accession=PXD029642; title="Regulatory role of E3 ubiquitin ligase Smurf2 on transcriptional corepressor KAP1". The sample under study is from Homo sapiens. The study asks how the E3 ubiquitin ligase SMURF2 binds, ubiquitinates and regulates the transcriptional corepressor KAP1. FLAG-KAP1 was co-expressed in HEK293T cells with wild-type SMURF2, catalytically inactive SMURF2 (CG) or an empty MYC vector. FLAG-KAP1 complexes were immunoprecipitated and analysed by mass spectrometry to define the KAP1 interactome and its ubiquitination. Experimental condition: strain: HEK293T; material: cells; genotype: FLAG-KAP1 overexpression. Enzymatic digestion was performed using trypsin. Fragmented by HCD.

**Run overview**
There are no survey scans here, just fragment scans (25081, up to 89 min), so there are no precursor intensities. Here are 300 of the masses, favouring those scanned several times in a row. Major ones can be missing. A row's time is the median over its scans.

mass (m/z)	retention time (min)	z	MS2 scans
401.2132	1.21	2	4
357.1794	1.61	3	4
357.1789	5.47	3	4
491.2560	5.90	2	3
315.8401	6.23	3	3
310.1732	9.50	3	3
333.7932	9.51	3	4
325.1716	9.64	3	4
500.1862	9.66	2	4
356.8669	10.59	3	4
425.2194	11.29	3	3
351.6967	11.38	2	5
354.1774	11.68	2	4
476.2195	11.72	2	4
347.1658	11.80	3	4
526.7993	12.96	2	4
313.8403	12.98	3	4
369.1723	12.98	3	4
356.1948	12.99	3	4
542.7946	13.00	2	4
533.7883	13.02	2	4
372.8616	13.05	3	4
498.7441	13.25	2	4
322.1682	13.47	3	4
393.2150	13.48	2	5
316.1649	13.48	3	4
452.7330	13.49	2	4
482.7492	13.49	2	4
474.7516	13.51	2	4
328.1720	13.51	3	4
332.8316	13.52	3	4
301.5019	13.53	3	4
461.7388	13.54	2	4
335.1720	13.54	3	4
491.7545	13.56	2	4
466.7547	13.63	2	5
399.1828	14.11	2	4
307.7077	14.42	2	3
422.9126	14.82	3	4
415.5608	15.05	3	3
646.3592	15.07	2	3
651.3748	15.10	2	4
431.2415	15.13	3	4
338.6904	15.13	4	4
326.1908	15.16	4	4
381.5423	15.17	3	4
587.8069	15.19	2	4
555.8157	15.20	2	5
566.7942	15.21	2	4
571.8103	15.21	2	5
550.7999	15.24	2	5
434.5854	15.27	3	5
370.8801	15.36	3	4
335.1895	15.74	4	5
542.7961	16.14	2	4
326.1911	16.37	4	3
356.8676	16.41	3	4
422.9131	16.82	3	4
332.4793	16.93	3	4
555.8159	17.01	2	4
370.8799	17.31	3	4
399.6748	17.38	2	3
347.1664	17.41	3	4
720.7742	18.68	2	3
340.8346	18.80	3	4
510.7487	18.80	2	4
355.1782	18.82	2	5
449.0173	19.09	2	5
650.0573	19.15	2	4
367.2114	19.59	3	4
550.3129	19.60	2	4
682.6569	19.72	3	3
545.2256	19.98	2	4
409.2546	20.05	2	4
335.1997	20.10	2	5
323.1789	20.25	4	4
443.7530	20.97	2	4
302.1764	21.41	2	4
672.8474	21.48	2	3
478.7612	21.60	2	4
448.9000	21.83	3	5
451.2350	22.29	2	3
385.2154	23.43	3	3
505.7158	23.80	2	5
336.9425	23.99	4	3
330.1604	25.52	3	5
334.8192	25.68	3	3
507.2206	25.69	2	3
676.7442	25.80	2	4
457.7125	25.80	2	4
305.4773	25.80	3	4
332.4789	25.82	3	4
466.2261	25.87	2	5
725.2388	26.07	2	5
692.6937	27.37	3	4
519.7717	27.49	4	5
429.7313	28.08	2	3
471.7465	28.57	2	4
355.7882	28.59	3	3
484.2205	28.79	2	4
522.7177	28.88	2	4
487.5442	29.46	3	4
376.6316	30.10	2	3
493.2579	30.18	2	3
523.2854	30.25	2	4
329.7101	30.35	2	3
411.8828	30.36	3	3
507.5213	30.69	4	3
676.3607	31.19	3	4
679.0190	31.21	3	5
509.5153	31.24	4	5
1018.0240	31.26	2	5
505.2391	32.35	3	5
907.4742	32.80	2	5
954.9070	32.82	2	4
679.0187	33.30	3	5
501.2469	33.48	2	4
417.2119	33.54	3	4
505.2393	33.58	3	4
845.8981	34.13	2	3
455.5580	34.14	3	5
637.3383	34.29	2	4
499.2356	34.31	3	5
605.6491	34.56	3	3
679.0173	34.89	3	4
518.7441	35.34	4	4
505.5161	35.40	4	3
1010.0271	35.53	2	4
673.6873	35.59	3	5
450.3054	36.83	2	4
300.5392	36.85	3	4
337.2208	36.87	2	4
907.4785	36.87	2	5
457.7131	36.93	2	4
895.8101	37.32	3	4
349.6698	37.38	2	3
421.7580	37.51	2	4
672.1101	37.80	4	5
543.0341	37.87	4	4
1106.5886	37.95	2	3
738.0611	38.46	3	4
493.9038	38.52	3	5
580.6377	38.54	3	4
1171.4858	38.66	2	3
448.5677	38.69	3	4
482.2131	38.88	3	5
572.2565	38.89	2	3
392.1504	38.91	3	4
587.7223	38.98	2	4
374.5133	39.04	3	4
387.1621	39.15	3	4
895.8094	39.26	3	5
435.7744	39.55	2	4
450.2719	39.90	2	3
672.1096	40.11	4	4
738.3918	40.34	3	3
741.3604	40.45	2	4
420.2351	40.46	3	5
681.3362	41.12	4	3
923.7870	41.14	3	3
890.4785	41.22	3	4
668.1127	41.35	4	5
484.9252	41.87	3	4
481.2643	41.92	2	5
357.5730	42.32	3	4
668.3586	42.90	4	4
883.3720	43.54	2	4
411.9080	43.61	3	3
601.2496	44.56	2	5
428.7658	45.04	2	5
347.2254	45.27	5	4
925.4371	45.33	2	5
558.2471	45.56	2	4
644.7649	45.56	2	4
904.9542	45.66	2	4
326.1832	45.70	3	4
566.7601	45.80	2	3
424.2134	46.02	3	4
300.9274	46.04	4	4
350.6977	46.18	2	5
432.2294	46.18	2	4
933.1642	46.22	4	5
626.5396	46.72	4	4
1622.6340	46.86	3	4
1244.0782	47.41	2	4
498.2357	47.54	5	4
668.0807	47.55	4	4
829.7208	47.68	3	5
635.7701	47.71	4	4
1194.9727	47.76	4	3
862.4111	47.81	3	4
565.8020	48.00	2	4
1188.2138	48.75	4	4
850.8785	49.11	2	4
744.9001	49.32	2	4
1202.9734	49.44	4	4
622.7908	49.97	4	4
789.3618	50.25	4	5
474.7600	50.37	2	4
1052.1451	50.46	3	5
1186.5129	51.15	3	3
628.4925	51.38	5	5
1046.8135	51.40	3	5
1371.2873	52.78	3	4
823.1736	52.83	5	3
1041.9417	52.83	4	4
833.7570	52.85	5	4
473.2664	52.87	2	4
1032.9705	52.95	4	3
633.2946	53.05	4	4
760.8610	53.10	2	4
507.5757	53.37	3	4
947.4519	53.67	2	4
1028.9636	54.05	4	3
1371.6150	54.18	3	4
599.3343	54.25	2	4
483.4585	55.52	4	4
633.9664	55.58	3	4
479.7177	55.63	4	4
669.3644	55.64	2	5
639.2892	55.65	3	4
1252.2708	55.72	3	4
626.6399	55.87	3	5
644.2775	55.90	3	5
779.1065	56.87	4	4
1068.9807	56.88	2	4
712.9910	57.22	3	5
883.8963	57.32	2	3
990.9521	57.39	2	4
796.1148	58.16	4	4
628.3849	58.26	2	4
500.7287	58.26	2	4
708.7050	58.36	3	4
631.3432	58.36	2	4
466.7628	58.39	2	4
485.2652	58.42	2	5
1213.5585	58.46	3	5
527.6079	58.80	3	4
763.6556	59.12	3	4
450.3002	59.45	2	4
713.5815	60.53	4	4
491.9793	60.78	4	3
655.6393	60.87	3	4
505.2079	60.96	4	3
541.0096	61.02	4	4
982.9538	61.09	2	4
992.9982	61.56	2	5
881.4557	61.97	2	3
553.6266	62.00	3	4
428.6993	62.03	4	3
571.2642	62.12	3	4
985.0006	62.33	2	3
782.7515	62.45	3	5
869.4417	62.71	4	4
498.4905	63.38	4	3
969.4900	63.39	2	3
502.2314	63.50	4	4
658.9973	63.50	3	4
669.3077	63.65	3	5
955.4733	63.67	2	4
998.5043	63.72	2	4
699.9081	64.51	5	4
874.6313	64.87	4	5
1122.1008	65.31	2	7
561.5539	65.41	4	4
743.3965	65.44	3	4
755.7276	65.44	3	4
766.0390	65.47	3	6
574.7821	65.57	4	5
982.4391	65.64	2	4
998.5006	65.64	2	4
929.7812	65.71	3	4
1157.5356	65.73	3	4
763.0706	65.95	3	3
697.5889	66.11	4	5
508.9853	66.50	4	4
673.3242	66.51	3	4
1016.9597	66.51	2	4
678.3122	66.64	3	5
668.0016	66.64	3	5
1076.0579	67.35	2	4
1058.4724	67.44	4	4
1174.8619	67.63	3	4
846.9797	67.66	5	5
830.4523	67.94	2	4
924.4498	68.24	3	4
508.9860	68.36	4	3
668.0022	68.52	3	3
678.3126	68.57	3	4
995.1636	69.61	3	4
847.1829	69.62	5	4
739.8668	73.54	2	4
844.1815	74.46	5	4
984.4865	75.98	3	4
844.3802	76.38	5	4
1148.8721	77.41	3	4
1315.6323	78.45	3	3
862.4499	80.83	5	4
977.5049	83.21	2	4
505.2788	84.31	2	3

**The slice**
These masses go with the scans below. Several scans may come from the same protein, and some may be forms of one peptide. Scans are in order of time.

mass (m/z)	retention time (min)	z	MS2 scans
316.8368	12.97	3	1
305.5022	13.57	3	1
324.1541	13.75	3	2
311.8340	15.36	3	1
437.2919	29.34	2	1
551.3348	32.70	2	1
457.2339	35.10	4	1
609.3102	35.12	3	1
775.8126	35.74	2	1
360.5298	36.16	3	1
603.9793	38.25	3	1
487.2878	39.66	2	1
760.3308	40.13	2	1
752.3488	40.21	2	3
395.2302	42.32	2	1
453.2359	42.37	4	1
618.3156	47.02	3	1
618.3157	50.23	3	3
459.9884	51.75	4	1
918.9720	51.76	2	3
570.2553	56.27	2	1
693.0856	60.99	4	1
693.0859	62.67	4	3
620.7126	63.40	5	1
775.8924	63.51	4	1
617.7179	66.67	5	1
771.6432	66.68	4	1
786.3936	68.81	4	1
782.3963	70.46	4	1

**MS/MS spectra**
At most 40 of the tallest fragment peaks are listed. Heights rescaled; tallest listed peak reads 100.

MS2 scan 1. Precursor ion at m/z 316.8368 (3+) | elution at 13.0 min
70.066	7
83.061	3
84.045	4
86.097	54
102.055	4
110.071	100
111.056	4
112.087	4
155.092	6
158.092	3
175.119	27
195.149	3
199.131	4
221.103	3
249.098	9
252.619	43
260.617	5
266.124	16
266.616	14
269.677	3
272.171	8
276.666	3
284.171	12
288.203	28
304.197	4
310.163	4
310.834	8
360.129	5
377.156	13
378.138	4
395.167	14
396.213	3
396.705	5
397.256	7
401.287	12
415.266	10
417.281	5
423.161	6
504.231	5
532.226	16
Assigned peaks: no assignments
Putative peptide: no reliable match

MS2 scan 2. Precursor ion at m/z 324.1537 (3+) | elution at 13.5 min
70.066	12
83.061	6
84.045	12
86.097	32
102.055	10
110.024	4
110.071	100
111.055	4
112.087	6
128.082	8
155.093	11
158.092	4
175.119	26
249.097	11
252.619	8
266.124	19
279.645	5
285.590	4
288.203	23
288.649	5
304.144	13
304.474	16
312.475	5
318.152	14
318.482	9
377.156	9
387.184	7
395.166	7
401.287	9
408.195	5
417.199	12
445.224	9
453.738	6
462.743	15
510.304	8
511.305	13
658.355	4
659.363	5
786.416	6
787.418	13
Assigned peaks: no assignments
Putative peptide: no reliable match

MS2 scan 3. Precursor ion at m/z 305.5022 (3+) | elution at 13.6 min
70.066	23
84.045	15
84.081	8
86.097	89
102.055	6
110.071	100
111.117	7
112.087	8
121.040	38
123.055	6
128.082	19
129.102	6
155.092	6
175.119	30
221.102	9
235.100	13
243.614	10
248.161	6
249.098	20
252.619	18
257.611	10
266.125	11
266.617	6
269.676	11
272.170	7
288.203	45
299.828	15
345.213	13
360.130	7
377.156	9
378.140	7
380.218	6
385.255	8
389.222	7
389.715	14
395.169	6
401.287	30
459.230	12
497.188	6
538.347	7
Assigned peaks:
84.045  Imm-Q-NH3
86.097  Imm-L/I
110.071  Imm-H
112.087  Imm-R-NH3
175.119  y1
249.098  b2-NH3
257.611  b4++
266.125  b2
269.676  y4++
288.203  y2
299.828  precursor-NH3+++
360.130  b3-NH3
377.156  b3
380.218  y6-H2O++
389.222  y6++
401.287  y3
497.188  b4-NH3
538.347  y4
Putative peptide: HQE(-18.01)HILR
ID confidence: strong
Protein: Transcription intermediary factor 1-beta (TRIM28, Q13263)

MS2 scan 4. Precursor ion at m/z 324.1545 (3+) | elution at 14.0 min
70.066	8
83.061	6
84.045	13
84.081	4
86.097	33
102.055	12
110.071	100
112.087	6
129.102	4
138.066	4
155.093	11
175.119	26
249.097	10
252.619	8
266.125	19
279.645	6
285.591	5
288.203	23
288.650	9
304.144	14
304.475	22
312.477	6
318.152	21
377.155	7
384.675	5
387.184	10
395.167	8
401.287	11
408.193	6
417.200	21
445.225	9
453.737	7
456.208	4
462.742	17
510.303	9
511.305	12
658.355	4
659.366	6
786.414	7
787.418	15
Assigned peaks: no assignments
Putative peptide: none found

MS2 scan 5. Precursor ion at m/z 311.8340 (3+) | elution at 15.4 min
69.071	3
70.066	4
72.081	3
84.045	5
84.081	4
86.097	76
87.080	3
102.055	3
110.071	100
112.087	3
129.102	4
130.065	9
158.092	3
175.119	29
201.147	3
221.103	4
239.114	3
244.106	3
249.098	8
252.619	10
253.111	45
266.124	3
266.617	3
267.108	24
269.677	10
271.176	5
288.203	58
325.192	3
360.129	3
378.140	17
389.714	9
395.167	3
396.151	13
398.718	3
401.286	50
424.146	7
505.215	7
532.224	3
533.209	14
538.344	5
Compared with scan 3, this peptide measures about 19.00 Da heavier. The peaks in common include that scan's y1, y2, y3, y4 and y4++. Moved by the same mass, divided by the ion's charge: that scan's b3 to 396.151, y6++ to 398.718.
Assigned peaks:
84.045  Imm-E-H2O
86.097  Imm-L/I
102.055  Imm-E
110.071  Imm-H
112.087  Imm-R-NH3
158.092  y1-NH3
175.119  y1
201.147  y3++
239.114  a2
249.098  b2-H2O
267.108  b2
269.677  y4++
271.176  y2-NH3
288.203  y2
325.192  y5-H2O++
378.140  b3-H2O
389.714  y6-H2O++
396.151  b3
398.718  y6++
401.286  y3
505.215  a4
533.209  b4
538.344  y4
Putative peptide: HQ(+0.98)EHILR
ID confidence: very strong
Protein: Transcription intermediary factor 1-beta (TRIM28, Q13263)

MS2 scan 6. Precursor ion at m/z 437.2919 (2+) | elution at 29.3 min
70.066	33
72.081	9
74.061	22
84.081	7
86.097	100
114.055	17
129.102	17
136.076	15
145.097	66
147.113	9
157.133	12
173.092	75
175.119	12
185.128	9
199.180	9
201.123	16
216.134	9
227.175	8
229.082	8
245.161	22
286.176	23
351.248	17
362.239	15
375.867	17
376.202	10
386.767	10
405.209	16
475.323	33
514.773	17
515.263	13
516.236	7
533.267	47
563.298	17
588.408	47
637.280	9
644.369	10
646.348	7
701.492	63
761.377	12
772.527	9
Assigned peaks:
74.061  a1
84.081  Imm-K-NH3
86.097  Imm-L/I
129.102  y1-H2O
145.097  a2
147.113  y1
157.133  internal-AL-CO
173.092  b2
185.128  internal-AL
199.180  internal-LL-CO
201.123  internal-LS
216.134  internal-SK
227.175  internal-LL
286.176  b3
351.248  y6++
362.239  y3
386.767  y7++
475.323  y4
588.408  y5
701.492  y6
772.527  y7
Putative peptide: TALLLSKK
ID confidence: very strong
Protein: Transcription intermediary factor 1-beta (TRIM28, Q13263)

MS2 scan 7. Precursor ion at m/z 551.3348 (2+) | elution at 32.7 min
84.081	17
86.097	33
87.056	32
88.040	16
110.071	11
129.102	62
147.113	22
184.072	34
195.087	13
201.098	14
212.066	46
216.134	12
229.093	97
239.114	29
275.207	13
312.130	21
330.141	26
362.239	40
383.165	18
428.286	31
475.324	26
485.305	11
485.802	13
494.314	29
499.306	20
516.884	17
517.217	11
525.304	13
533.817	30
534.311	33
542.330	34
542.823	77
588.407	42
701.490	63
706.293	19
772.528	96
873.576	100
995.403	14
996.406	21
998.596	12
Against scan 6, this peptide measures about 228.09 Da heavier. Shared peaks include scan 6's y1, y3, y4, y5, y6 and y7.
Assigned peaks:
84.081  Imm-K-NH3
86.097  Imm-L/I
87.056  a1
129.102  y1-H2O
147.113  y1
201.098  a2
212.066  b2-NH3
216.134  internal-SK
229.093  b2
275.207  y2
312.130  b3-H2O
330.141  b3
362.239  y3
383.165  b4-H2O
428.286  y8-H2O++
475.324  y4
485.305  y9-H2O++
485.802  y9-NH3++
494.314  y9++
542.330  precursor-H2O++
542.823  precursor-NH3++
588.407  y5
701.490  y6
772.528  y7
873.576  y8
Putative peptide: NNTALLLSKK
ID confidence: very strong
Protein: Transcription intermediary factor 1-beta (TRIM28, Q13263)

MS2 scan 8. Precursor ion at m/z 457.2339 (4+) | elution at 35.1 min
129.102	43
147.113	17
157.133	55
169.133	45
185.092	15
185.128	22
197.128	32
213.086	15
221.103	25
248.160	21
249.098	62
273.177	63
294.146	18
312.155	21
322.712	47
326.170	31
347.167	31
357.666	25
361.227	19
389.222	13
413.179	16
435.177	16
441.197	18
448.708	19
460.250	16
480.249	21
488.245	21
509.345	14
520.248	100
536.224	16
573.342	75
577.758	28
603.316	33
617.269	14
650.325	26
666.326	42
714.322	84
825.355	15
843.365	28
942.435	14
Assigned peaks:
129.102  y1-H2O
147.113  y1
157.133  a2
169.133  internal-PV-CO
185.092  internal-DP-CO
185.128  b2
197.128  internal-PV
213.086  internal-DP
294.146  y2
312.155  internal-VDP
326.170  internal-PVE
347.167  y9+++
357.666  y6++
389.222  internal-LKM(+15.99)
413.179  y7-H2O++
441.197  internal-DPVE
488.245  y9-CH4SO++
509.345  b5-CH4SO
520.248  y9++
573.342  b5
577.758  y10++
617.269  y5
650.325  y6-CH4SO
714.322  y6
825.355  y7-H2O
843.365  y7
942.435  y8
Putative peptide: ALKM(+15.99)IVDPVEPHGEM(+15.99)K
ID confidence: very strong
Protein: Transcription intermediary factor 1-beta (TRIM28, Q13263)

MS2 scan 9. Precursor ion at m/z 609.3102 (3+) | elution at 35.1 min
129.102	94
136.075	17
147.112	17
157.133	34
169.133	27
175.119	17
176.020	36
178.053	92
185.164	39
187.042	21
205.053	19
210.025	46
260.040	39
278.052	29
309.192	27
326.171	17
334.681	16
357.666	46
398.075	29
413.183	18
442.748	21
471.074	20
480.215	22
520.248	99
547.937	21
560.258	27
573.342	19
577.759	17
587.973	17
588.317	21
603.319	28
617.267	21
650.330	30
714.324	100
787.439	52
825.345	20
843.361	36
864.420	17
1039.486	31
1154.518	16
The same neutral mass as scan 8, at another charge and at about the same time. The peaks in common include scan 8's b5, y1, y5, y6, y6++, y7, y9++ and y10++.
Assigned peaks:
129.102  y1-H2O
147.112  y1
157.133  a2
326.171  internal-PVE
357.666  y6++
413.183  y7-H2O++
442.748  b8++
480.215  y4
520.248  y9++
547.937  y14+++
573.342  b5
577.759  y10++
617.267  y5
714.324  y6
787.439  b7
825.345  y7-H2O
843.361  y7
1039.486  y9
1154.518  y10
Putative peptide: ALKM(+15.99)IVDPVEPHGEM(+15.99)K
ID confidence: very strong
Protein: Transcription intermediary factor 1-beta (TRIM28, Q13263)

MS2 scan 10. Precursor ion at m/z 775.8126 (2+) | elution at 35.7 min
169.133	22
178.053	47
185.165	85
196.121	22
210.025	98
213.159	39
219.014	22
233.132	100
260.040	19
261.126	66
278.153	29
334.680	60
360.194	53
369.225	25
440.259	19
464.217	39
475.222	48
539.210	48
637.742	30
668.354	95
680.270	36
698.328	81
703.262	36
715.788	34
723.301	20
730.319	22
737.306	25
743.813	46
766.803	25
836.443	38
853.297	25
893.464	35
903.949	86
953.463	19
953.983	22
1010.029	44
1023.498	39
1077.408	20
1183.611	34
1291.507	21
Assigned peaks:
233.132  a2
261.126  b2
278.153  y2
360.194  b3
464.217  y4
698.328  y6
743.813  precursor-CH4SO++
766.803  precursor-H2O++
853.297  b7
1023.498  y9
Putative peptide: M(+15.99)IVDPVEPHGEMK + an iron(III) ion in place of three protons (+52.911 Da) (site open)
ID confidence: strong
Protein: Transcription intermediary factor 1-beta (TRIM28, Q13263)

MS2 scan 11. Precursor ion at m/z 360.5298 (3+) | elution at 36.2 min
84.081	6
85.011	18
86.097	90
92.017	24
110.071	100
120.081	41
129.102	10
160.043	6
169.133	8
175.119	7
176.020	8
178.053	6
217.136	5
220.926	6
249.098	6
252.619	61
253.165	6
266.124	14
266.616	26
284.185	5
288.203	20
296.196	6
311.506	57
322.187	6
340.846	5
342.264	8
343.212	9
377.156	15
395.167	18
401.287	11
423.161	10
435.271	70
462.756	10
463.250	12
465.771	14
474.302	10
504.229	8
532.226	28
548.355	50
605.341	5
Assigned peaks:
86.097  Imm-L/I
110.071  Imm-H
120.081  Imm-F
249.098  b2-NH3
266.124  b2
266.616  b4++
322.187  y2
343.212  y5++
377.156  b3-H2O
395.167  b3
435.271  y3
462.756  y7-H2O++
463.250  y7-NH3++
504.229  a4
532.226  b4
548.355  y4
Putative peptide: HQEHILRF
ID confidence: very strong
Protein: Transcription intermediary factor 1-beta (TRIM28, Q13263)

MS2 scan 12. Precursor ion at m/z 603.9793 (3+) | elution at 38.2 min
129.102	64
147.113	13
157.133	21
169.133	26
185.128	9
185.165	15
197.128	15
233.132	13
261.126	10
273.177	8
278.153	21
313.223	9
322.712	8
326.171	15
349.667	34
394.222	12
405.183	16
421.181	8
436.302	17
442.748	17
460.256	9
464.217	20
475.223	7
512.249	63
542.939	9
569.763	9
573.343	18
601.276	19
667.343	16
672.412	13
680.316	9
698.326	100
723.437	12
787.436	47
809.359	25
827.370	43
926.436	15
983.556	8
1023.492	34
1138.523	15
Relative to scan 8, the neutral mass is about 15.99 Da lighter. Recurring here: that scan's b2, b5 and y1. Moved by the same mass, divided by the ion's charge: scan 8's y2 to 278.153, y5 to 601.276, y6 to 698.326, y6++ to 349.667, y7 to 827.370.
Assigned peaks:
129.102  y1-H2O
147.113  y1
157.133  a2
169.133  internal-PV-CO
185.128  b2
197.128  internal-PV
261.126  y2-NH3
278.153  y2
313.223  b3
326.171  internal-PVE
349.667  y6++
394.222  b7++
405.183  y7-H2O++
421.181  internal-EPHG
442.748  b8++
460.256  b4
464.217  y4
475.223  internal-M(+15.99)IVD
512.249  y9++
569.763  y10++
573.343  b5
601.276  y5
672.412  b6
680.316  y6-H2O
698.326  y6
723.437  b7-CH4SO
787.436  b7
809.359  y7-H2O
827.370  y7
926.436  y8
983.556  b9
1023.492  y9
1138.523  y10
Putative peptide: ALKM(+15.99)IVDPVEPHGEMK
ID confidence: very strong
Protein: Transcription intermediary factor 1-beta (TRIM28, Q13263)

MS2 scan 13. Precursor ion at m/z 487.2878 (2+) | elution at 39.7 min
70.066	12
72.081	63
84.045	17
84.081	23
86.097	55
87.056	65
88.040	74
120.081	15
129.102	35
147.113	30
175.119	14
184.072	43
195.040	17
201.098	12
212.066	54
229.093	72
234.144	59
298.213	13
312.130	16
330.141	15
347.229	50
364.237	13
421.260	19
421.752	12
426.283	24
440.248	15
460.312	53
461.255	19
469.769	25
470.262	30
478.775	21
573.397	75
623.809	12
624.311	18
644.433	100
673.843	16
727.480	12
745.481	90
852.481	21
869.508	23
Compared with scan 7, this peptide measures about 128.09 Da lighter. Shared peaks include scan 7's b2, b3 and y1. Shifted by that mass: that scan's y3 to 234.144 (y2 here), y4 to 347.229 (y3 here), y5 to 460.312 (y4 here), y6 to 573.397 (y5 here), y7 to 644.433 (y6 here).
Assigned peaks:
84.081  Imm-K-NH3
86.097  Imm-L/I
87.056  a1
129.102  y1-H2O
147.113  y1
201.098  a2
212.066  b2-NH3
229.093  b2
234.144  y2
298.213  internal-ALL
312.130  b3-H2O
330.141  b3
347.229  y3
364.237  y7-H2O++
421.260  y8-H2O++
421.752  y8-NH3++
460.312  y4
478.775  precursor-NH3++
573.397  y5
644.433  y6
745.481  y7
Putative peptide: NNTALLLSK
ID confidence: very strong
Protein: Transcription intermediary factor 1-beta (TRIM28, Q13263)

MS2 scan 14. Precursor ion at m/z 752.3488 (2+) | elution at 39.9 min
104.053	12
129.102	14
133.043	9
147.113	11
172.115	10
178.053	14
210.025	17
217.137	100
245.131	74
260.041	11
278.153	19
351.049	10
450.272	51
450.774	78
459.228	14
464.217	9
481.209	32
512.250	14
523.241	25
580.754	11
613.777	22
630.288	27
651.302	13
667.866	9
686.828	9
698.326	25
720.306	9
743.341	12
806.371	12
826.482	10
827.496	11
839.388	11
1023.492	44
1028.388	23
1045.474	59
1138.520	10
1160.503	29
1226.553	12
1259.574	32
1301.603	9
Against scan 10, the neutral mass is about 46.93 Da lighter. Recurring here: scan 10's y2, y4, y6 and y9. Shifted by that mass: scan 10's b7 to 806.371.
Assigned peaks:
104.053  Imm-M
129.102  y1-H2O
147.113  y1
217.137  a2
245.131  b2
278.153  y2
464.217  y4
481.209  b4
512.250  y9++
580.754  y10++
613.777  b11++
630.288  y11++
686.828  y12++
698.326  y6
743.341  precursor-H2O++
806.371  b7
1023.492  y9
1160.503  y10
1226.553  b11
1259.574  y11
Putative peptide: MIVDPVEPHGEMK, carrying a sodium ion in place of a proton (+21.982 Da) at an undetermined site
ID confidence: strong
Protein: Transcription intermediary factor 1-beta (TRIM28, Q13263)

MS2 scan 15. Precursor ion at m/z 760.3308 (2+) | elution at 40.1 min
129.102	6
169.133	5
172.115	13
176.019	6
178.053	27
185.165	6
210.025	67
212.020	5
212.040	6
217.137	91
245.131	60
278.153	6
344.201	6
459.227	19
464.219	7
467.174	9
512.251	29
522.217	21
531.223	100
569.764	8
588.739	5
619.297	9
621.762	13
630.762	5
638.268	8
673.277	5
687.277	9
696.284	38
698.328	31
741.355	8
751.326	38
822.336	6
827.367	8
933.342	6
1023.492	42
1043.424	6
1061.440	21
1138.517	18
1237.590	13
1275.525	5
Compared with scan 14, this peptide measures about 15.96 Da heavier. Recurring here: that scan's b2, y2, y4, y6, y9 and y9++. Shifted by that mass, divided by the ion's charge: that scan's b7 to 822.336, b11++ to 621.762, y10++ to 588.739, y11 to 1275.525, y11++ to 638.268.
Assigned peaks:
129.102  y1-H2O
217.137  a2
245.131  b2
278.153  y2
344.201  b3
464.219  y4
512.251  y9++
588.739  y10++
621.762  b11++
638.268  y11++
687.277  b12++
698.328  y6
751.326  precursor-H2O++
822.336  b7
827.367  y7
1023.492  y9
1275.525  y11
Putative peptide: MIVDPVEPHGEMK and a calcium ion in place of two protons (+37.947 Da), position not fixed by the fragments
ID confidence: strong
Protein: Transcription intermediary factor 1-beta (TRIM28, Q13263)

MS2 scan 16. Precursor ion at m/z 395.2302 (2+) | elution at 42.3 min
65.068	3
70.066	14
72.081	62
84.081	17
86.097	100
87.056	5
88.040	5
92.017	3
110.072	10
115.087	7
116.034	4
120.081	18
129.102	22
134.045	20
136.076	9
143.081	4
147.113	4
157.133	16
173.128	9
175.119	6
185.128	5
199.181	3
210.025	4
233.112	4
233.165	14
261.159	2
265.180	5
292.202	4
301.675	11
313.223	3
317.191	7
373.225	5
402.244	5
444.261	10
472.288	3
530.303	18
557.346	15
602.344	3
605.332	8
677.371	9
Assigned peaks:
72.081  Imm-V
84.081  Imm-K-NH3
86.097  Imm-L/I
88.040  Imm-D
116.034  y1-H2O
134.045  y1
157.133  a2
185.128  b2
233.112  y2
313.223  b3
373.225  internal-LKM
444.261  b4
557.346  b5
605.332  y5
Putative peptide: ALKMIVD
ID confidence: strong
Protein: Transcription intermediary factor 1-beta (TRIM28, Q13263)

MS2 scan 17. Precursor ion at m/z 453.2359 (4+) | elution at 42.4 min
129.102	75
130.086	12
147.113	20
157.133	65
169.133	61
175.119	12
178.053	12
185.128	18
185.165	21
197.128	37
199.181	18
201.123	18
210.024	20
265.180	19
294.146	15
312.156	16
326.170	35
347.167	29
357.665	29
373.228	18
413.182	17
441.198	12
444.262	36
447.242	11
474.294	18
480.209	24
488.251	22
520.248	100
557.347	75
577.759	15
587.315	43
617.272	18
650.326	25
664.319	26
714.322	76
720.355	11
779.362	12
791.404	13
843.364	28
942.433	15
Compared with scan 8, the neutral mass is about 15.99 Da lighter. Recurring here: scan 8's y5, y6, y6++, y7, y8, y9++, y9+++ and y10++. Shifted by that mass: that scan's b5 to 557.347.
Assigned peaks:
129.102  y1-H2O
130.086  y1-NH3
147.113  y1
157.133  a2
169.133  internal-PV-CO
185.128  b2
197.128  internal-PV
294.146  y2
312.156  internal-VDP
326.170  internal-PVE
347.167  y9+++
357.665  y6++
373.228  internal-LKM
413.182  y7-H2O++
441.198  internal-DPVE
444.262  b4
480.209  y4
520.248  y9++
557.347  b5
577.759  y10++
617.272  y5
650.326  y6-CH4SO
714.322  y6
779.362  y7-CH4SO
843.364  y7
942.433  y8
Putative peptide: ALKMIVDPVEPHGEM(+15.99)K
ID confidence: very strong
Protein: Transcription intermediary factor 1-beta (TRIM28, Q13263)

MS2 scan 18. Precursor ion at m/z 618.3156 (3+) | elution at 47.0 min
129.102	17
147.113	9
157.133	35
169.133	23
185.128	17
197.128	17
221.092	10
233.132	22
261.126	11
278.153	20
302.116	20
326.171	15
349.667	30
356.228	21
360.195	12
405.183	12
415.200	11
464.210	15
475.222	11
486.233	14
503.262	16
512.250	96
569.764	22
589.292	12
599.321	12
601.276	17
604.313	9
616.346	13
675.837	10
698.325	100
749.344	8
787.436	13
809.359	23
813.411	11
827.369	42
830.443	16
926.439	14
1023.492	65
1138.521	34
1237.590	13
Relative to scan 12, the neutral mass is about 43.01 Da heavier. Shared peaks include that scan's y6, y6++, y7, y8, y9, y9++, y10 and y10++. Shifted by that mass: that scan's b3 to 356.228, b4 to 503.262, b5 to 616.346, b7 to 830.443.
Assigned peaks:
129.102  y1-H2O
147.113  y1
169.133  internal-PV-CO
197.128  internal-PV
261.126  y2-NH3
278.153  y2
326.171  internal-PVE
349.667  y6++
356.228  b3
360.195  internal-M(+15.99)IV
405.183  y7-H2O++
475.222  internal-M(+15.99)IVD
486.233  b4-NH3
503.262  b4
512.250  y9++
569.764  y10++
599.321  b5-NH3
601.276  y5
616.346  b5
675.837  y12++
698.325  y6
809.359  y7-H2O
813.411  y14++
827.369  y7
830.443  b7
926.439  y8
1023.492  y9
1138.521  y10
1237.590  y11
Putative peptide: (+43.01)-ALKM(+15.99)IVDPVEPHGEMK
ID confidence: weak
Other contenders: ALK(+43.01)M(+15.99)IVDPVEPHGEMK (very weak)
Positional isomers that this scan does not fully resolve.
Protein: Transcription intermediary factor 1-beta (TRIM28, Q13263)

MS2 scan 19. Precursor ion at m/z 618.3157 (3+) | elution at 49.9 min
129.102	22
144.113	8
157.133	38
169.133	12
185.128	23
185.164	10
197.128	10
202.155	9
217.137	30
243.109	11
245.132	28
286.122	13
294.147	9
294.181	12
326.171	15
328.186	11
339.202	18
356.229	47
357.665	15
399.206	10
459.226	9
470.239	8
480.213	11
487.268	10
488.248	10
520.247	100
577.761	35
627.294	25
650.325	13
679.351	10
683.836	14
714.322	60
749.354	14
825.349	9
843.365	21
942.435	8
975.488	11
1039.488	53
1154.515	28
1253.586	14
Against scan 9, the neutral mass is about 27.02 Da heavier. Shared peaks include that scan's y4, y6, y6++, y7, y9, y9++, y10 and y10++.
Assigned peaks:
129.102  y1-H2O
157.133  a2
169.133  internal-PV-CO
185.128  b2
197.128  internal-PV
217.137  internal-MI-CO
245.132  internal-MI
294.147  y2
326.171  internal-PVE
328.186  internal-IVD
339.202  b3-NH3
356.229  b3
357.665  y6++
459.226  internal-MIVD
470.239  b4-NH3
480.213  y4
487.268  b4
488.248  y9-CH4SO++
520.247  y9++
577.761  y10++
627.294  y11++
650.325  y6-CH4SO
683.836  y12++
714.322  y6
749.354  y13++
825.349  y7-H2O
843.365  y7
942.435  y8
975.488  y9-CH4SO
1039.488  y9
1154.515  y10
1253.586  y11
Putative peptide: ALK(+43.01)MIVDPVEPHGEM(+15.99)K
ID confidence: strong
Protein: Transcription intermediary factor 1-beta (TRIM28, Q13263)

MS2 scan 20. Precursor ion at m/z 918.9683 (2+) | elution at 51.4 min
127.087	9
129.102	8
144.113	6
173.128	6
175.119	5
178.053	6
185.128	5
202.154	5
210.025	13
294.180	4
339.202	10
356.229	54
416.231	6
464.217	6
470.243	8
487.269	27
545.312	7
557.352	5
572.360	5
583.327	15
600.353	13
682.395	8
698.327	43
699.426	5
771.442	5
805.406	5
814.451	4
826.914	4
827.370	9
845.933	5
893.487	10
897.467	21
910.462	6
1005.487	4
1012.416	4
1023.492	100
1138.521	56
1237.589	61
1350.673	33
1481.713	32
Compared with scan 19, this peptide measures about 16.00 Da lighter. Recurring here: scan 19's b2, b3 and b4. Shifted by that mass: that scan's y4 to 464.217, y6 to 698.327, y7 to 827.370, y9 to 1023.492, y10 to 1138.521.
Assigned peaks:
129.102  y1-H2O
185.128  b2
339.202  b3-NH3
356.229  b3
416.231  internal-LK(+43.01)M
464.217  y4
470.243  b4-NH3
487.269  b4
572.360  a5
583.327  b5-NH3
600.353  b5
682.395  b6-NH3
698.327  y6
699.426  b6
814.451  b7
826.914  y14++
827.370  y7
893.487  b8-H2O
910.462  precursor-NH3++
1005.487  y9-H2O
1023.492  y9
1138.521  y10
1237.589  y11
1350.673  y12
1481.713  y13
Putative peptide: ALK(+43.01)MIVDPVEPHGEMK
ID confidence: strong
Protein: Transcription intermediary factor 1-beta (TRIM28, Q13263)

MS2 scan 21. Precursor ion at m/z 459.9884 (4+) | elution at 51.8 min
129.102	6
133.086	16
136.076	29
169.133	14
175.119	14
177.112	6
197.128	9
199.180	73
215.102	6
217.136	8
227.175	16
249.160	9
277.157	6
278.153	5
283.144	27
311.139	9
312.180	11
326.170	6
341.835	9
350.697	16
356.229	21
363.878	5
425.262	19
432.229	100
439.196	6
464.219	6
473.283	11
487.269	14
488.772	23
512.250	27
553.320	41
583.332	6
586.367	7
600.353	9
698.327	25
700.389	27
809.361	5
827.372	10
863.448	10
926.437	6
Same neutral mass as scan 20, at another charge and at about the same time. A modification may sit on another residue here, which would move the fragments between the two sites. Recurring here: that scan's b3, b4, b5, y4, y6 and y7.
Assigned peaks:
129.102  y1-H2O
278.153  y2
326.170  internal-PVE
341.835  y9+++
356.229  b3
464.219  y4
487.269  b4
512.250  y9++
583.332  b5-NH3
600.353  b5
698.327  y6
809.361  y7-H2O
827.372  y7
926.437  y8
Putative peptide: (+43.01)-ALKMIVDPVEPHGEMK
ID confidence: weak
Other contenders: ALK(+43.01)MIVDPVEPHGEMK (very weak)
Positional isomers that this scan does not fully resolve.
Protein: Transcription intermediary factor 1-beta (TRIM28, Q13263)

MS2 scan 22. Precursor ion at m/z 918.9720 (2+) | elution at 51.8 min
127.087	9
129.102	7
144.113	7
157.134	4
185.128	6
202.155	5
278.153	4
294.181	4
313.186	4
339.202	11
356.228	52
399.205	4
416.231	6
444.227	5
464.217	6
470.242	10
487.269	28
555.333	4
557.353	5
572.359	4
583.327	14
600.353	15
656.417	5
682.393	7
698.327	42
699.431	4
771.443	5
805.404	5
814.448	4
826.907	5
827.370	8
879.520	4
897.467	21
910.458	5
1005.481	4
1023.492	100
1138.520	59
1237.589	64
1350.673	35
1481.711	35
The same precursor as scan 20 and at about the same time. Shared peaks include scan 20's y6, y7, y9, y10, y11, y12, y13 and y14++.
Assigned peaks:
129.102  y1-H2O
157.134  a2
185.128  b2
278.153  y2
339.202  b3-NH3
356.228  b3
416.231  internal-LK(+43.01)M
464.217  y4
470.242  b4-NH3
487.269  b4
572.359  a5
583.327  b5-NH3
600.353  b5
682.393  b6-NH3
698.327  y6
814.448  b7
826.907  y14++
827.370  y7
910.458  precursor-NH3++
1005.481  y9-H2O
1023.492  y9
1138.520  y10
1237.589  y11
1350.673  y12
1481.711  y13
Putative peptide: ALK(+43.01)MIVDPVEPHGEMK
ID confidence: strong
Protein: Transcription intermediary factor 1-beta (TRIM28, Q13263)

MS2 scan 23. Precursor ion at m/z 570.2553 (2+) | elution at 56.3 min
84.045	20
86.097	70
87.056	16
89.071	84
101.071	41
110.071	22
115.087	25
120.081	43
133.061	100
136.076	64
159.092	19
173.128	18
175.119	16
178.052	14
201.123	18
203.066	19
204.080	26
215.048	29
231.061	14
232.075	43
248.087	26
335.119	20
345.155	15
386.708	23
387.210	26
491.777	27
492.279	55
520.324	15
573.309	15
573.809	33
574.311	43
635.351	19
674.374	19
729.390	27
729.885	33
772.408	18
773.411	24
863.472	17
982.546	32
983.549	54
Assigned peaks:
84.045  Imm-E-H2O
86.097  Imm-L/I
87.056  Imm-N
120.081  Imm-F
133.061  y1
159.092  Imm-W
231.061  y2-NH3
248.087  y2
335.119  y3
345.155  internal-ASW
Putative peptide: FASWALESDN
ID confidence: weak
Protein: Transcription intermediary factor 1-beta (TRIM28, Q13263), if the peptide is right

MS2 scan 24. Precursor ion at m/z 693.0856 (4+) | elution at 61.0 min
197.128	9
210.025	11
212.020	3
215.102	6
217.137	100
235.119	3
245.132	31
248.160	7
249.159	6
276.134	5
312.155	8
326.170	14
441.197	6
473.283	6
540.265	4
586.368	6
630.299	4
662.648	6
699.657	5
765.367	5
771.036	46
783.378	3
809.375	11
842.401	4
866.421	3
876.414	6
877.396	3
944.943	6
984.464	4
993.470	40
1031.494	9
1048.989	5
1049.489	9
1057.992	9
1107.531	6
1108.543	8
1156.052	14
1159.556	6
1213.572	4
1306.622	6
Assigned peaks:
197.128  internal-PV
215.102  internal-VD
217.137  a2
235.119  internal-PH
245.132  b2
248.160  y2
276.134  internal-FQ
312.155  internal-VDP
326.170  internal-PVE
441.197  internal-DPVE
630.299  y15+++
662.648  y16+++
771.036  y19+++
783.378  y12++
809.375  y20+++
842.401  y21+++
876.414  y14++
944.943  y15++
984.464  y16-H2O++
993.470  y16++
1031.494  y8
1048.989  y17-H2O++
1049.489  y17-H2O++ iso1
1057.992  y17++
1107.531  y18++
1156.052  y19++
1159.556  y9
1213.572  y20++
1306.622  y10
Putative peptide: MIVDPVEPHGEMKFQW(+15.99)D(-18.01)LNAWTK
ID confidence: very weak
Other contenders: MIVDPVEPHGEMKFQWD(-18.01)LNAW(+15.99)TK (very weak)
Positional isomers that this scan does not fully resolve.
Protein: Transcription intermediary factor 1-beta (TRIM28, Q13263), if the peptide is right

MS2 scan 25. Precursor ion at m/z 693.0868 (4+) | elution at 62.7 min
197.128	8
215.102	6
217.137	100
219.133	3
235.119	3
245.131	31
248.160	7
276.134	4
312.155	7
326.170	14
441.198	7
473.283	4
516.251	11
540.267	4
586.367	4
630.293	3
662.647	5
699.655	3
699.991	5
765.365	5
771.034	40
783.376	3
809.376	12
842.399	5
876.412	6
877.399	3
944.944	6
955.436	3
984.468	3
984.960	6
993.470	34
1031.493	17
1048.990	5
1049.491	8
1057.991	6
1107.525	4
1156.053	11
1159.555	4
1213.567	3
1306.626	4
Assigned peaks:
197.128  internal-PV
215.102  internal-VD
217.137  a2
235.119  internal-PH
245.131  b2
248.160  y2
276.134  internal-FQ
312.155  internal-VDP
326.170  internal-PVE
441.198  internal-DPVE
516.251  y8++
630.293  y15+++
662.647  y16+++
771.034  y19+++
783.376  y12++
809.376  y20+++
842.399  y21+++
876.412  y14++
944.944  y15++
984.468  y16-H2O++
984.960  y16-NH3++
993.470  y16++
1031.493  y8
1048.990  y17-H2O++
1049.491  y17-H2O++ iso1
1057.991  y17++
1107.525  y18++
1156.053  y19++
1159.555  y9
1213.567  y20++
1306.626  y10
Putative peptide: MIVDPVEPHGEMKFQW(+15.99)D(-18.01)LNAWTK
ID confidence: very weak
Other contenders: MIVDPVEPHGEMKFQWD(-18.01)LNAW(+15.99)TK (very weak)
Positional isomers that this scan does not fully resolve.
Protein: Transcription intermediary factor 1-beta (TRIM28, Q13263), if the peptide is right

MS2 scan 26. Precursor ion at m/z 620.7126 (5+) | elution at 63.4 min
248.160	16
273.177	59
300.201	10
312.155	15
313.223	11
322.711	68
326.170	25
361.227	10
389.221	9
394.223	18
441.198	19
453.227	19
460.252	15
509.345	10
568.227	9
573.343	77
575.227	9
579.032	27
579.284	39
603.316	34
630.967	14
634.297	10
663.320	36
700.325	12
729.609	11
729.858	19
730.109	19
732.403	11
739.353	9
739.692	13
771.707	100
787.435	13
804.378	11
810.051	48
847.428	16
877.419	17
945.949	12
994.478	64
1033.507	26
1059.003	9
Relative to scan 9, the neutral mass is about 1273.62 Da heavier. Shared peaks include scan 9's b5 and b7. Moved by the same mass, divided by the ion's charge: scan 9's y6++ to 994.478 (y16++ here).
Assigned peaks:
248.160  y2
312.155  internal-VDP
313.223  b3
326.170  internal-PVE
389.221  internal-LKM(+15.99)
394.223  b7++
441.198  internal-DPVE
509.345  b5-CH4SO
573.343  b5
630.967  y15+++
663.320  y16+++
732.403  y6
739.353  y18+++
739.692  y18+++ iso1
771.707  y19+++
787.435  b7
810.051  y20+++
847.428  y7
877.419  y14++
945.949  y15++
994.478  y16++
1033.507  y8
1059.003  y17++
Putative peptide: ALKM(+15.99)IVDPVEPHGEMKFQWDLNAWTK
ID confidence: very strong
Protein: Transcription intermediary factor 1-beta (TRIM28, Q13263)

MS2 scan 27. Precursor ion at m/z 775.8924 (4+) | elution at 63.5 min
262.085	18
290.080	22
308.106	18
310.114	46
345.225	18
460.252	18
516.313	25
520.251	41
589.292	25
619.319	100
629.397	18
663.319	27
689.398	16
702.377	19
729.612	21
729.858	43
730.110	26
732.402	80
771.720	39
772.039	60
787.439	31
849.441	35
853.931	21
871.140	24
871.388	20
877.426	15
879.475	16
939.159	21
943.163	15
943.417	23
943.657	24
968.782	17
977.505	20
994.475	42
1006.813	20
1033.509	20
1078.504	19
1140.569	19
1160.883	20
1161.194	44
Assigned peaks:
460.252  b4
619.319  y5
663.319  y16+++
702.377  b13++
729.612  y24++++
729.858  y24++++ iso1
730.110  y24++++ iso2
732.402  y6
787.439  b7
877.426  y14++
994.475  y16++
1033.509  y8
Putative peptide: ALKM(+15.99)IVDPVEPHGEMKFQWDLNAWTK selected as M+1
ID confidence: strong
Protein: Transcription intermediary factor 1-beta (TRIM28, Q13263)

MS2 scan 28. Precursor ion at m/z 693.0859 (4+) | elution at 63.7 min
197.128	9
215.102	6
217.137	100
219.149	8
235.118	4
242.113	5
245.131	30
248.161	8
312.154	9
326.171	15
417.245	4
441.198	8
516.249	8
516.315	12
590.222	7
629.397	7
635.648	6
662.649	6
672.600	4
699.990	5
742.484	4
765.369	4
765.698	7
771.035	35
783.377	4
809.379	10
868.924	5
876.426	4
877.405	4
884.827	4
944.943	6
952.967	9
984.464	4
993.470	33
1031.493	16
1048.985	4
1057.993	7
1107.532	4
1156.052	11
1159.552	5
Assigned peaks:
197.128  internal-PV
215.102  internal-VD
217.137  a2
235.118  internal-PH
245.131  b2
248.161  y2
312.154  internal-VDP
326.171  internal-PVE
441.198  internal-DPVE
662.649  y16+++
771.035  y19+++
783.377  y12++
809.379  y20+++
944.943  y15++
984.464  y16-H2O++
993.470  y16++
1048.985  y17-H2O++
1057.993  y17++
1107.532  y18++
1156.052  y19++
Putative peptide: MIVDPVEPHGEM(+15.99)KFQWD(-18.01)LNAWTK
ID confidence: very weak
Other contenders: MIVDPVEPHGE(-18.01)MKFQW(+15.99)DLNAWTK (very weak); MIVDPVEPHGE(-18.01)MKFQWDLNAW(+15.99)TK (very weak); MIVDPVEPHGE(-18.01)M(+15.99)KFQWDLNAWTK (very weak)
Positional isomers that this scan does not fully resolve.
Protein: Transcription intermediary factor 1-beta (TRIM28, Q13263), if the peptide is right

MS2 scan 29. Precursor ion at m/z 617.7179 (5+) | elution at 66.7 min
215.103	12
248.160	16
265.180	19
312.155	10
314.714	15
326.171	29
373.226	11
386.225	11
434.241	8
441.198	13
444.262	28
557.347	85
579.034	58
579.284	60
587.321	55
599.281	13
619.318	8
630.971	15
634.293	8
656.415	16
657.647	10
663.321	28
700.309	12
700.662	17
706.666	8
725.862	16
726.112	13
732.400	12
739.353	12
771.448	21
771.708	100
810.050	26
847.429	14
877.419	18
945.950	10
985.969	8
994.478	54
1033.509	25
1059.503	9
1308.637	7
Assigned peaks:
215.103  internal-VD
248.160  y2
312.155  internal-VDP
326.171  internal-PVE
373.226  internal-LKM
386.225  b7++
434.241  y3
441.198  internal-DPVE
444.262  b4
557.347  b5
619.318  y5
630.971  y15+++
656.415  b6
663.321  y16+++
732.400  y6
739.353  y18+++
771.448  b7
771.708  y19+++
810.050  y20+++
847.429  y7
877.419  y14++
945.950  y15++
985.969  y16-NH3++
994.478  y16++
1033.509  y8
1308.637  y10
Putative peptide: ALKMIVDPVEPHGEMKFQWDLNAWTK selected as M+1
ID confidence: very strong
Protein: Transcription intermediary factor 1-beta (TRIM28, Q13263)

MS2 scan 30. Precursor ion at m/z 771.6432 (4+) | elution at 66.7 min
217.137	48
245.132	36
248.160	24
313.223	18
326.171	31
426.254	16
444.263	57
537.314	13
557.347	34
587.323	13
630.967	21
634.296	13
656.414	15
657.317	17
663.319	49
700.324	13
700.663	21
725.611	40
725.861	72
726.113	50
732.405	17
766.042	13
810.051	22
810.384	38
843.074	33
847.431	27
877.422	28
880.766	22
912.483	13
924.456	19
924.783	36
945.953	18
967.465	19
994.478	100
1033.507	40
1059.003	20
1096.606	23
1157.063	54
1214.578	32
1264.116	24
Compared with scan 26, the neutral mass is about 15.98 Da lighter. The peaks in common include that scan's y8, y14++, y15++, y15+++, y16++, y16+++, y17++ and y20+++. Shifted by that mass: that scan's b5 to 557.347.
Assigned peaks:
217.137  internal-MI-CO
245.132  internal-MI
248.160  y2
313.223  b3
326.171  internal-PVE
426.254  b4-H2O
444.263  b4
557.347  b5
630.967  y15+++
656.414  b6
663.319  y16+++
725.611  y24++++
725.861  y24++++ iso1
726.113  y24++++ iso2
732.405  y6
810.051  y20+++
810.384  y20+++ iso1
843.074  y21+++
847.431  y7
877.422  y14++
880.766  y22+++
924.456  y23+++
924.783  y23+++ iso1
945.953  y15++
994.478  y16++
1033.507  y8
1059.003  y17++
1096.606  b10
1157.063  y19++
1214.578  y20++
1264.116  y21++
Putative peptide: ALKMIVDPVEPHGEMKFQWDLNAWTK
ID confidence: very strong
Protein: Transcription intermediary factor 1-beta (TRIM28, Q13263)

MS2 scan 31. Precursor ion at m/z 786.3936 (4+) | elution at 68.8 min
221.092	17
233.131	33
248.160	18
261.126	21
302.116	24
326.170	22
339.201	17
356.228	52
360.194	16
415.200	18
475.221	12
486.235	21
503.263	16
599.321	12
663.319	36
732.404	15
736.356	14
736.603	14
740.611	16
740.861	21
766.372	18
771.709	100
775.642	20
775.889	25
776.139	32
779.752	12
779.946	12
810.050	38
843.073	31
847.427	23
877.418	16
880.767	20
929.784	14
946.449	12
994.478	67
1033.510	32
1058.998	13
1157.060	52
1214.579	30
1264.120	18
Assigned peaks:
233.131  internal-M(+15.99)I-CO
248.160  y2
261.126  internal-M(+15.99)I
326.170  internal-PVE
339.201  b3-NH3
356.228  b3
360.194  internal-M(+15.99)IV
415.200  internal-WDL
475.221  internal-M(+15.99)IVD
486.235  b4-NH3
503.263  b4
599.321  b5-NH3
663.319  y16+++
732.404  y6
771.709  y19+++
810.050  y20+++
843.073  y21+++
847.427  y7
877.418  y14++
880.767  y22+++
929.784  y23+++
994.478  y16++
1033.510  y8
1058.998  y17++
1157.060  y19++
1214.579  y20++
Putative peptide: ALK(+43.01)M(+15.99)IVDPVEPHGEMKFQWDLNAWTK
ID confidence: very weak
Other contenders: (+43.01)-ALKM(+15.99)IVDPVEPHGEMKFQWDLNAWTK (very weak)
Positional isomers that this scan does not fully resolve.
Protein: Transcription intermediary factor 1-beta (TRIM28, Q13263), if the peptide is right

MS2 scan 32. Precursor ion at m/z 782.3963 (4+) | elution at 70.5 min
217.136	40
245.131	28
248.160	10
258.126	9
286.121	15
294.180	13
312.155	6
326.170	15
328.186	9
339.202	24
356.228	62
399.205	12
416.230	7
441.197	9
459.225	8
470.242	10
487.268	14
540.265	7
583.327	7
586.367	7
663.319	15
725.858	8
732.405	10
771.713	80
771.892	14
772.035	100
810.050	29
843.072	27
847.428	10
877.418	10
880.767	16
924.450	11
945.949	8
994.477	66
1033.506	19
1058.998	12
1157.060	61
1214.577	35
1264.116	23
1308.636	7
Against scan 30, this peptide measures about 43.01 Da heavier. Shared peaks include scan 30's y17++, y19++, y20++, y20+++, y21++, y21+++, y22+++ and y23+++. Shifted by that mass: scan 30's b3 to 356.228, b4 to 487.268.
Assigned peaks:
217.136  internal-MI-CO
245.131  internal-MI
248.160  y2
312.155  internal-VDP
326.170  internal-PVE
328.186  internal-IVD
339.202  b3-NH3
356.228  b3
416.230  y3-H2O
441.197  internal-DPVE
459.225  internal-MIVD
470.242  b4-NH3
487.268  b4
583.327  b5-NH3
663.319  y16+++
732.405  y6
771.713  y19+++
810.050  y20+++
843.072  y21+++
847.428  y7
877.418  y14++
880.767  y22+++
924.450  y23+++
945.949  y15++
994.477  y16++
1033.506  y8
1058.998  y17++
1157.060  y19++
1214.577  y20++
1264.116  y21++
1308.636  y10
Putative peptide: ALK(+43.01)MIVDPVEPHGEMKFQWDLNAWTK
ID confidence: strong
Other contenders: (+43.01)-ALKMIVDPVEPHGEMKFQWDLNAWTK (very weak)
Positional isomers that this scan does not fully resolve.
Protein: Transcription intermediary factor 1-beta (TRIM28, Q13263)

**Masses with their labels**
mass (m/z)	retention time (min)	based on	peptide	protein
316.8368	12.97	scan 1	unlabelled	-
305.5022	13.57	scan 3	HQE(-18.01)HILR	TRIM28
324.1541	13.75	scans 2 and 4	unlabelled	-
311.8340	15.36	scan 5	HQ(+0.98)EHILR	TRIM28
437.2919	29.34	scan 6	TALLLSKK	TRIM28
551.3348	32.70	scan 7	NNTALLLSKK	TRIM28
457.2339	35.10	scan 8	ALKM(+15.99)IVDPVEPHGEM(+15.99)K	TRIM28
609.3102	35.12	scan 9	ALKM(+15.99)IVDPVEPHGEM(+15.99)K	TRIM28
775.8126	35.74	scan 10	M(+15.99)IVDPVEPHGEMK with an iron(III) ion in place of three protons (+52.911 Da) (unlocalised)	TRIM28
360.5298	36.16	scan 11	HQEHILRF	TRIM28
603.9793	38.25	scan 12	ALKM(+15.99)IVDPVEPHGEMK	TRIM28
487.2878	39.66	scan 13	NNTALLLSK	TRIM28
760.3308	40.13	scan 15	MIVDPVEPHGEMK with a calcium ion in place of two protons (+37.947 Da) (unlocalised)	TRIM28
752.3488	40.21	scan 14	MIVDPVEPHGEMK, carrying a sodium ion in place of a proton (+21.982 Da) at an undetermined site	TRIM28
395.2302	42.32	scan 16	ALKMIVD	TRIM28
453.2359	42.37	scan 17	ALKMIVDPVEPHGEM(+15.99)K	TRIM28
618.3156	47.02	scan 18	(+43.01)-ALKM(+15.99)IVDPVEPHGEMK (site uncertain)	TRIM28
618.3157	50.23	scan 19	ALK(+43.01)MIVDPVEPHGEM(+15.99)K	TRIM28
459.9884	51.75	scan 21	(+43.01)-ALKMIVDPVEPHGEMK (site uncertain)	TRIM28
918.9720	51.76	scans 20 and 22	ALK(+43.01)MIVDPVEPHGEMK	TRIM28
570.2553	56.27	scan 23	FASWALESDN (uncertain)	TRIM28, if the peptide is right
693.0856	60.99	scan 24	MIVDPVEPHGEMKFQW(+15.99)D(-18.01)LNAWTK (only a guess)	TRIM28, if the peptide is right
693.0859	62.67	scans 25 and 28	MIVDPVEPHGEMKFQW(+15.99)D(-18.01)LNAWTK (only a guess)	TRIM28, if the peptide is right
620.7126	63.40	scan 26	ALKM(+15.99)IVDPVEPHGEMKFQWDLNAWTK	TRIM28
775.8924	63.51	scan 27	ALKM(+15.99)IVDPVEPHGEMKFQWDLNAWTK selected as M+1	TRIM28
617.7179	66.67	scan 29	ALKMIVDPVEPHGEMKFQWDLNAWTK selected as M+1	TRIM28
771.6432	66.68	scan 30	ALKMIVDPVEPHGEMKFQWDLNAWTK	TRIM28
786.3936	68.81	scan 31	ALK(+43.01)M(+15.99)IVDPVEPHGEMKFQWDLNAWTK (only a guess)	TRIM28, if the peptide is right
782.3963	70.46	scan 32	ALK(+43.01)MIVDPVEPHGEMKFQWDLNAWTK (site uncertain)	TRIM28

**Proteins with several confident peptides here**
- Scans 3, 5, 6, 7, 8, 9, 10, 11, 12, 13, 14, 15, 16, 17, 18, 19, 20, 21, 22, 26, 27, 29, 30 and 32: 9 peptides of Transcription intermediary factor 1-beta (TRIM28, Q13263). These scans cover residues 341-348, 357-366 and 375-400 of its 835 residues. Scans 23, 24, 25, 28 and 31 may belong here too.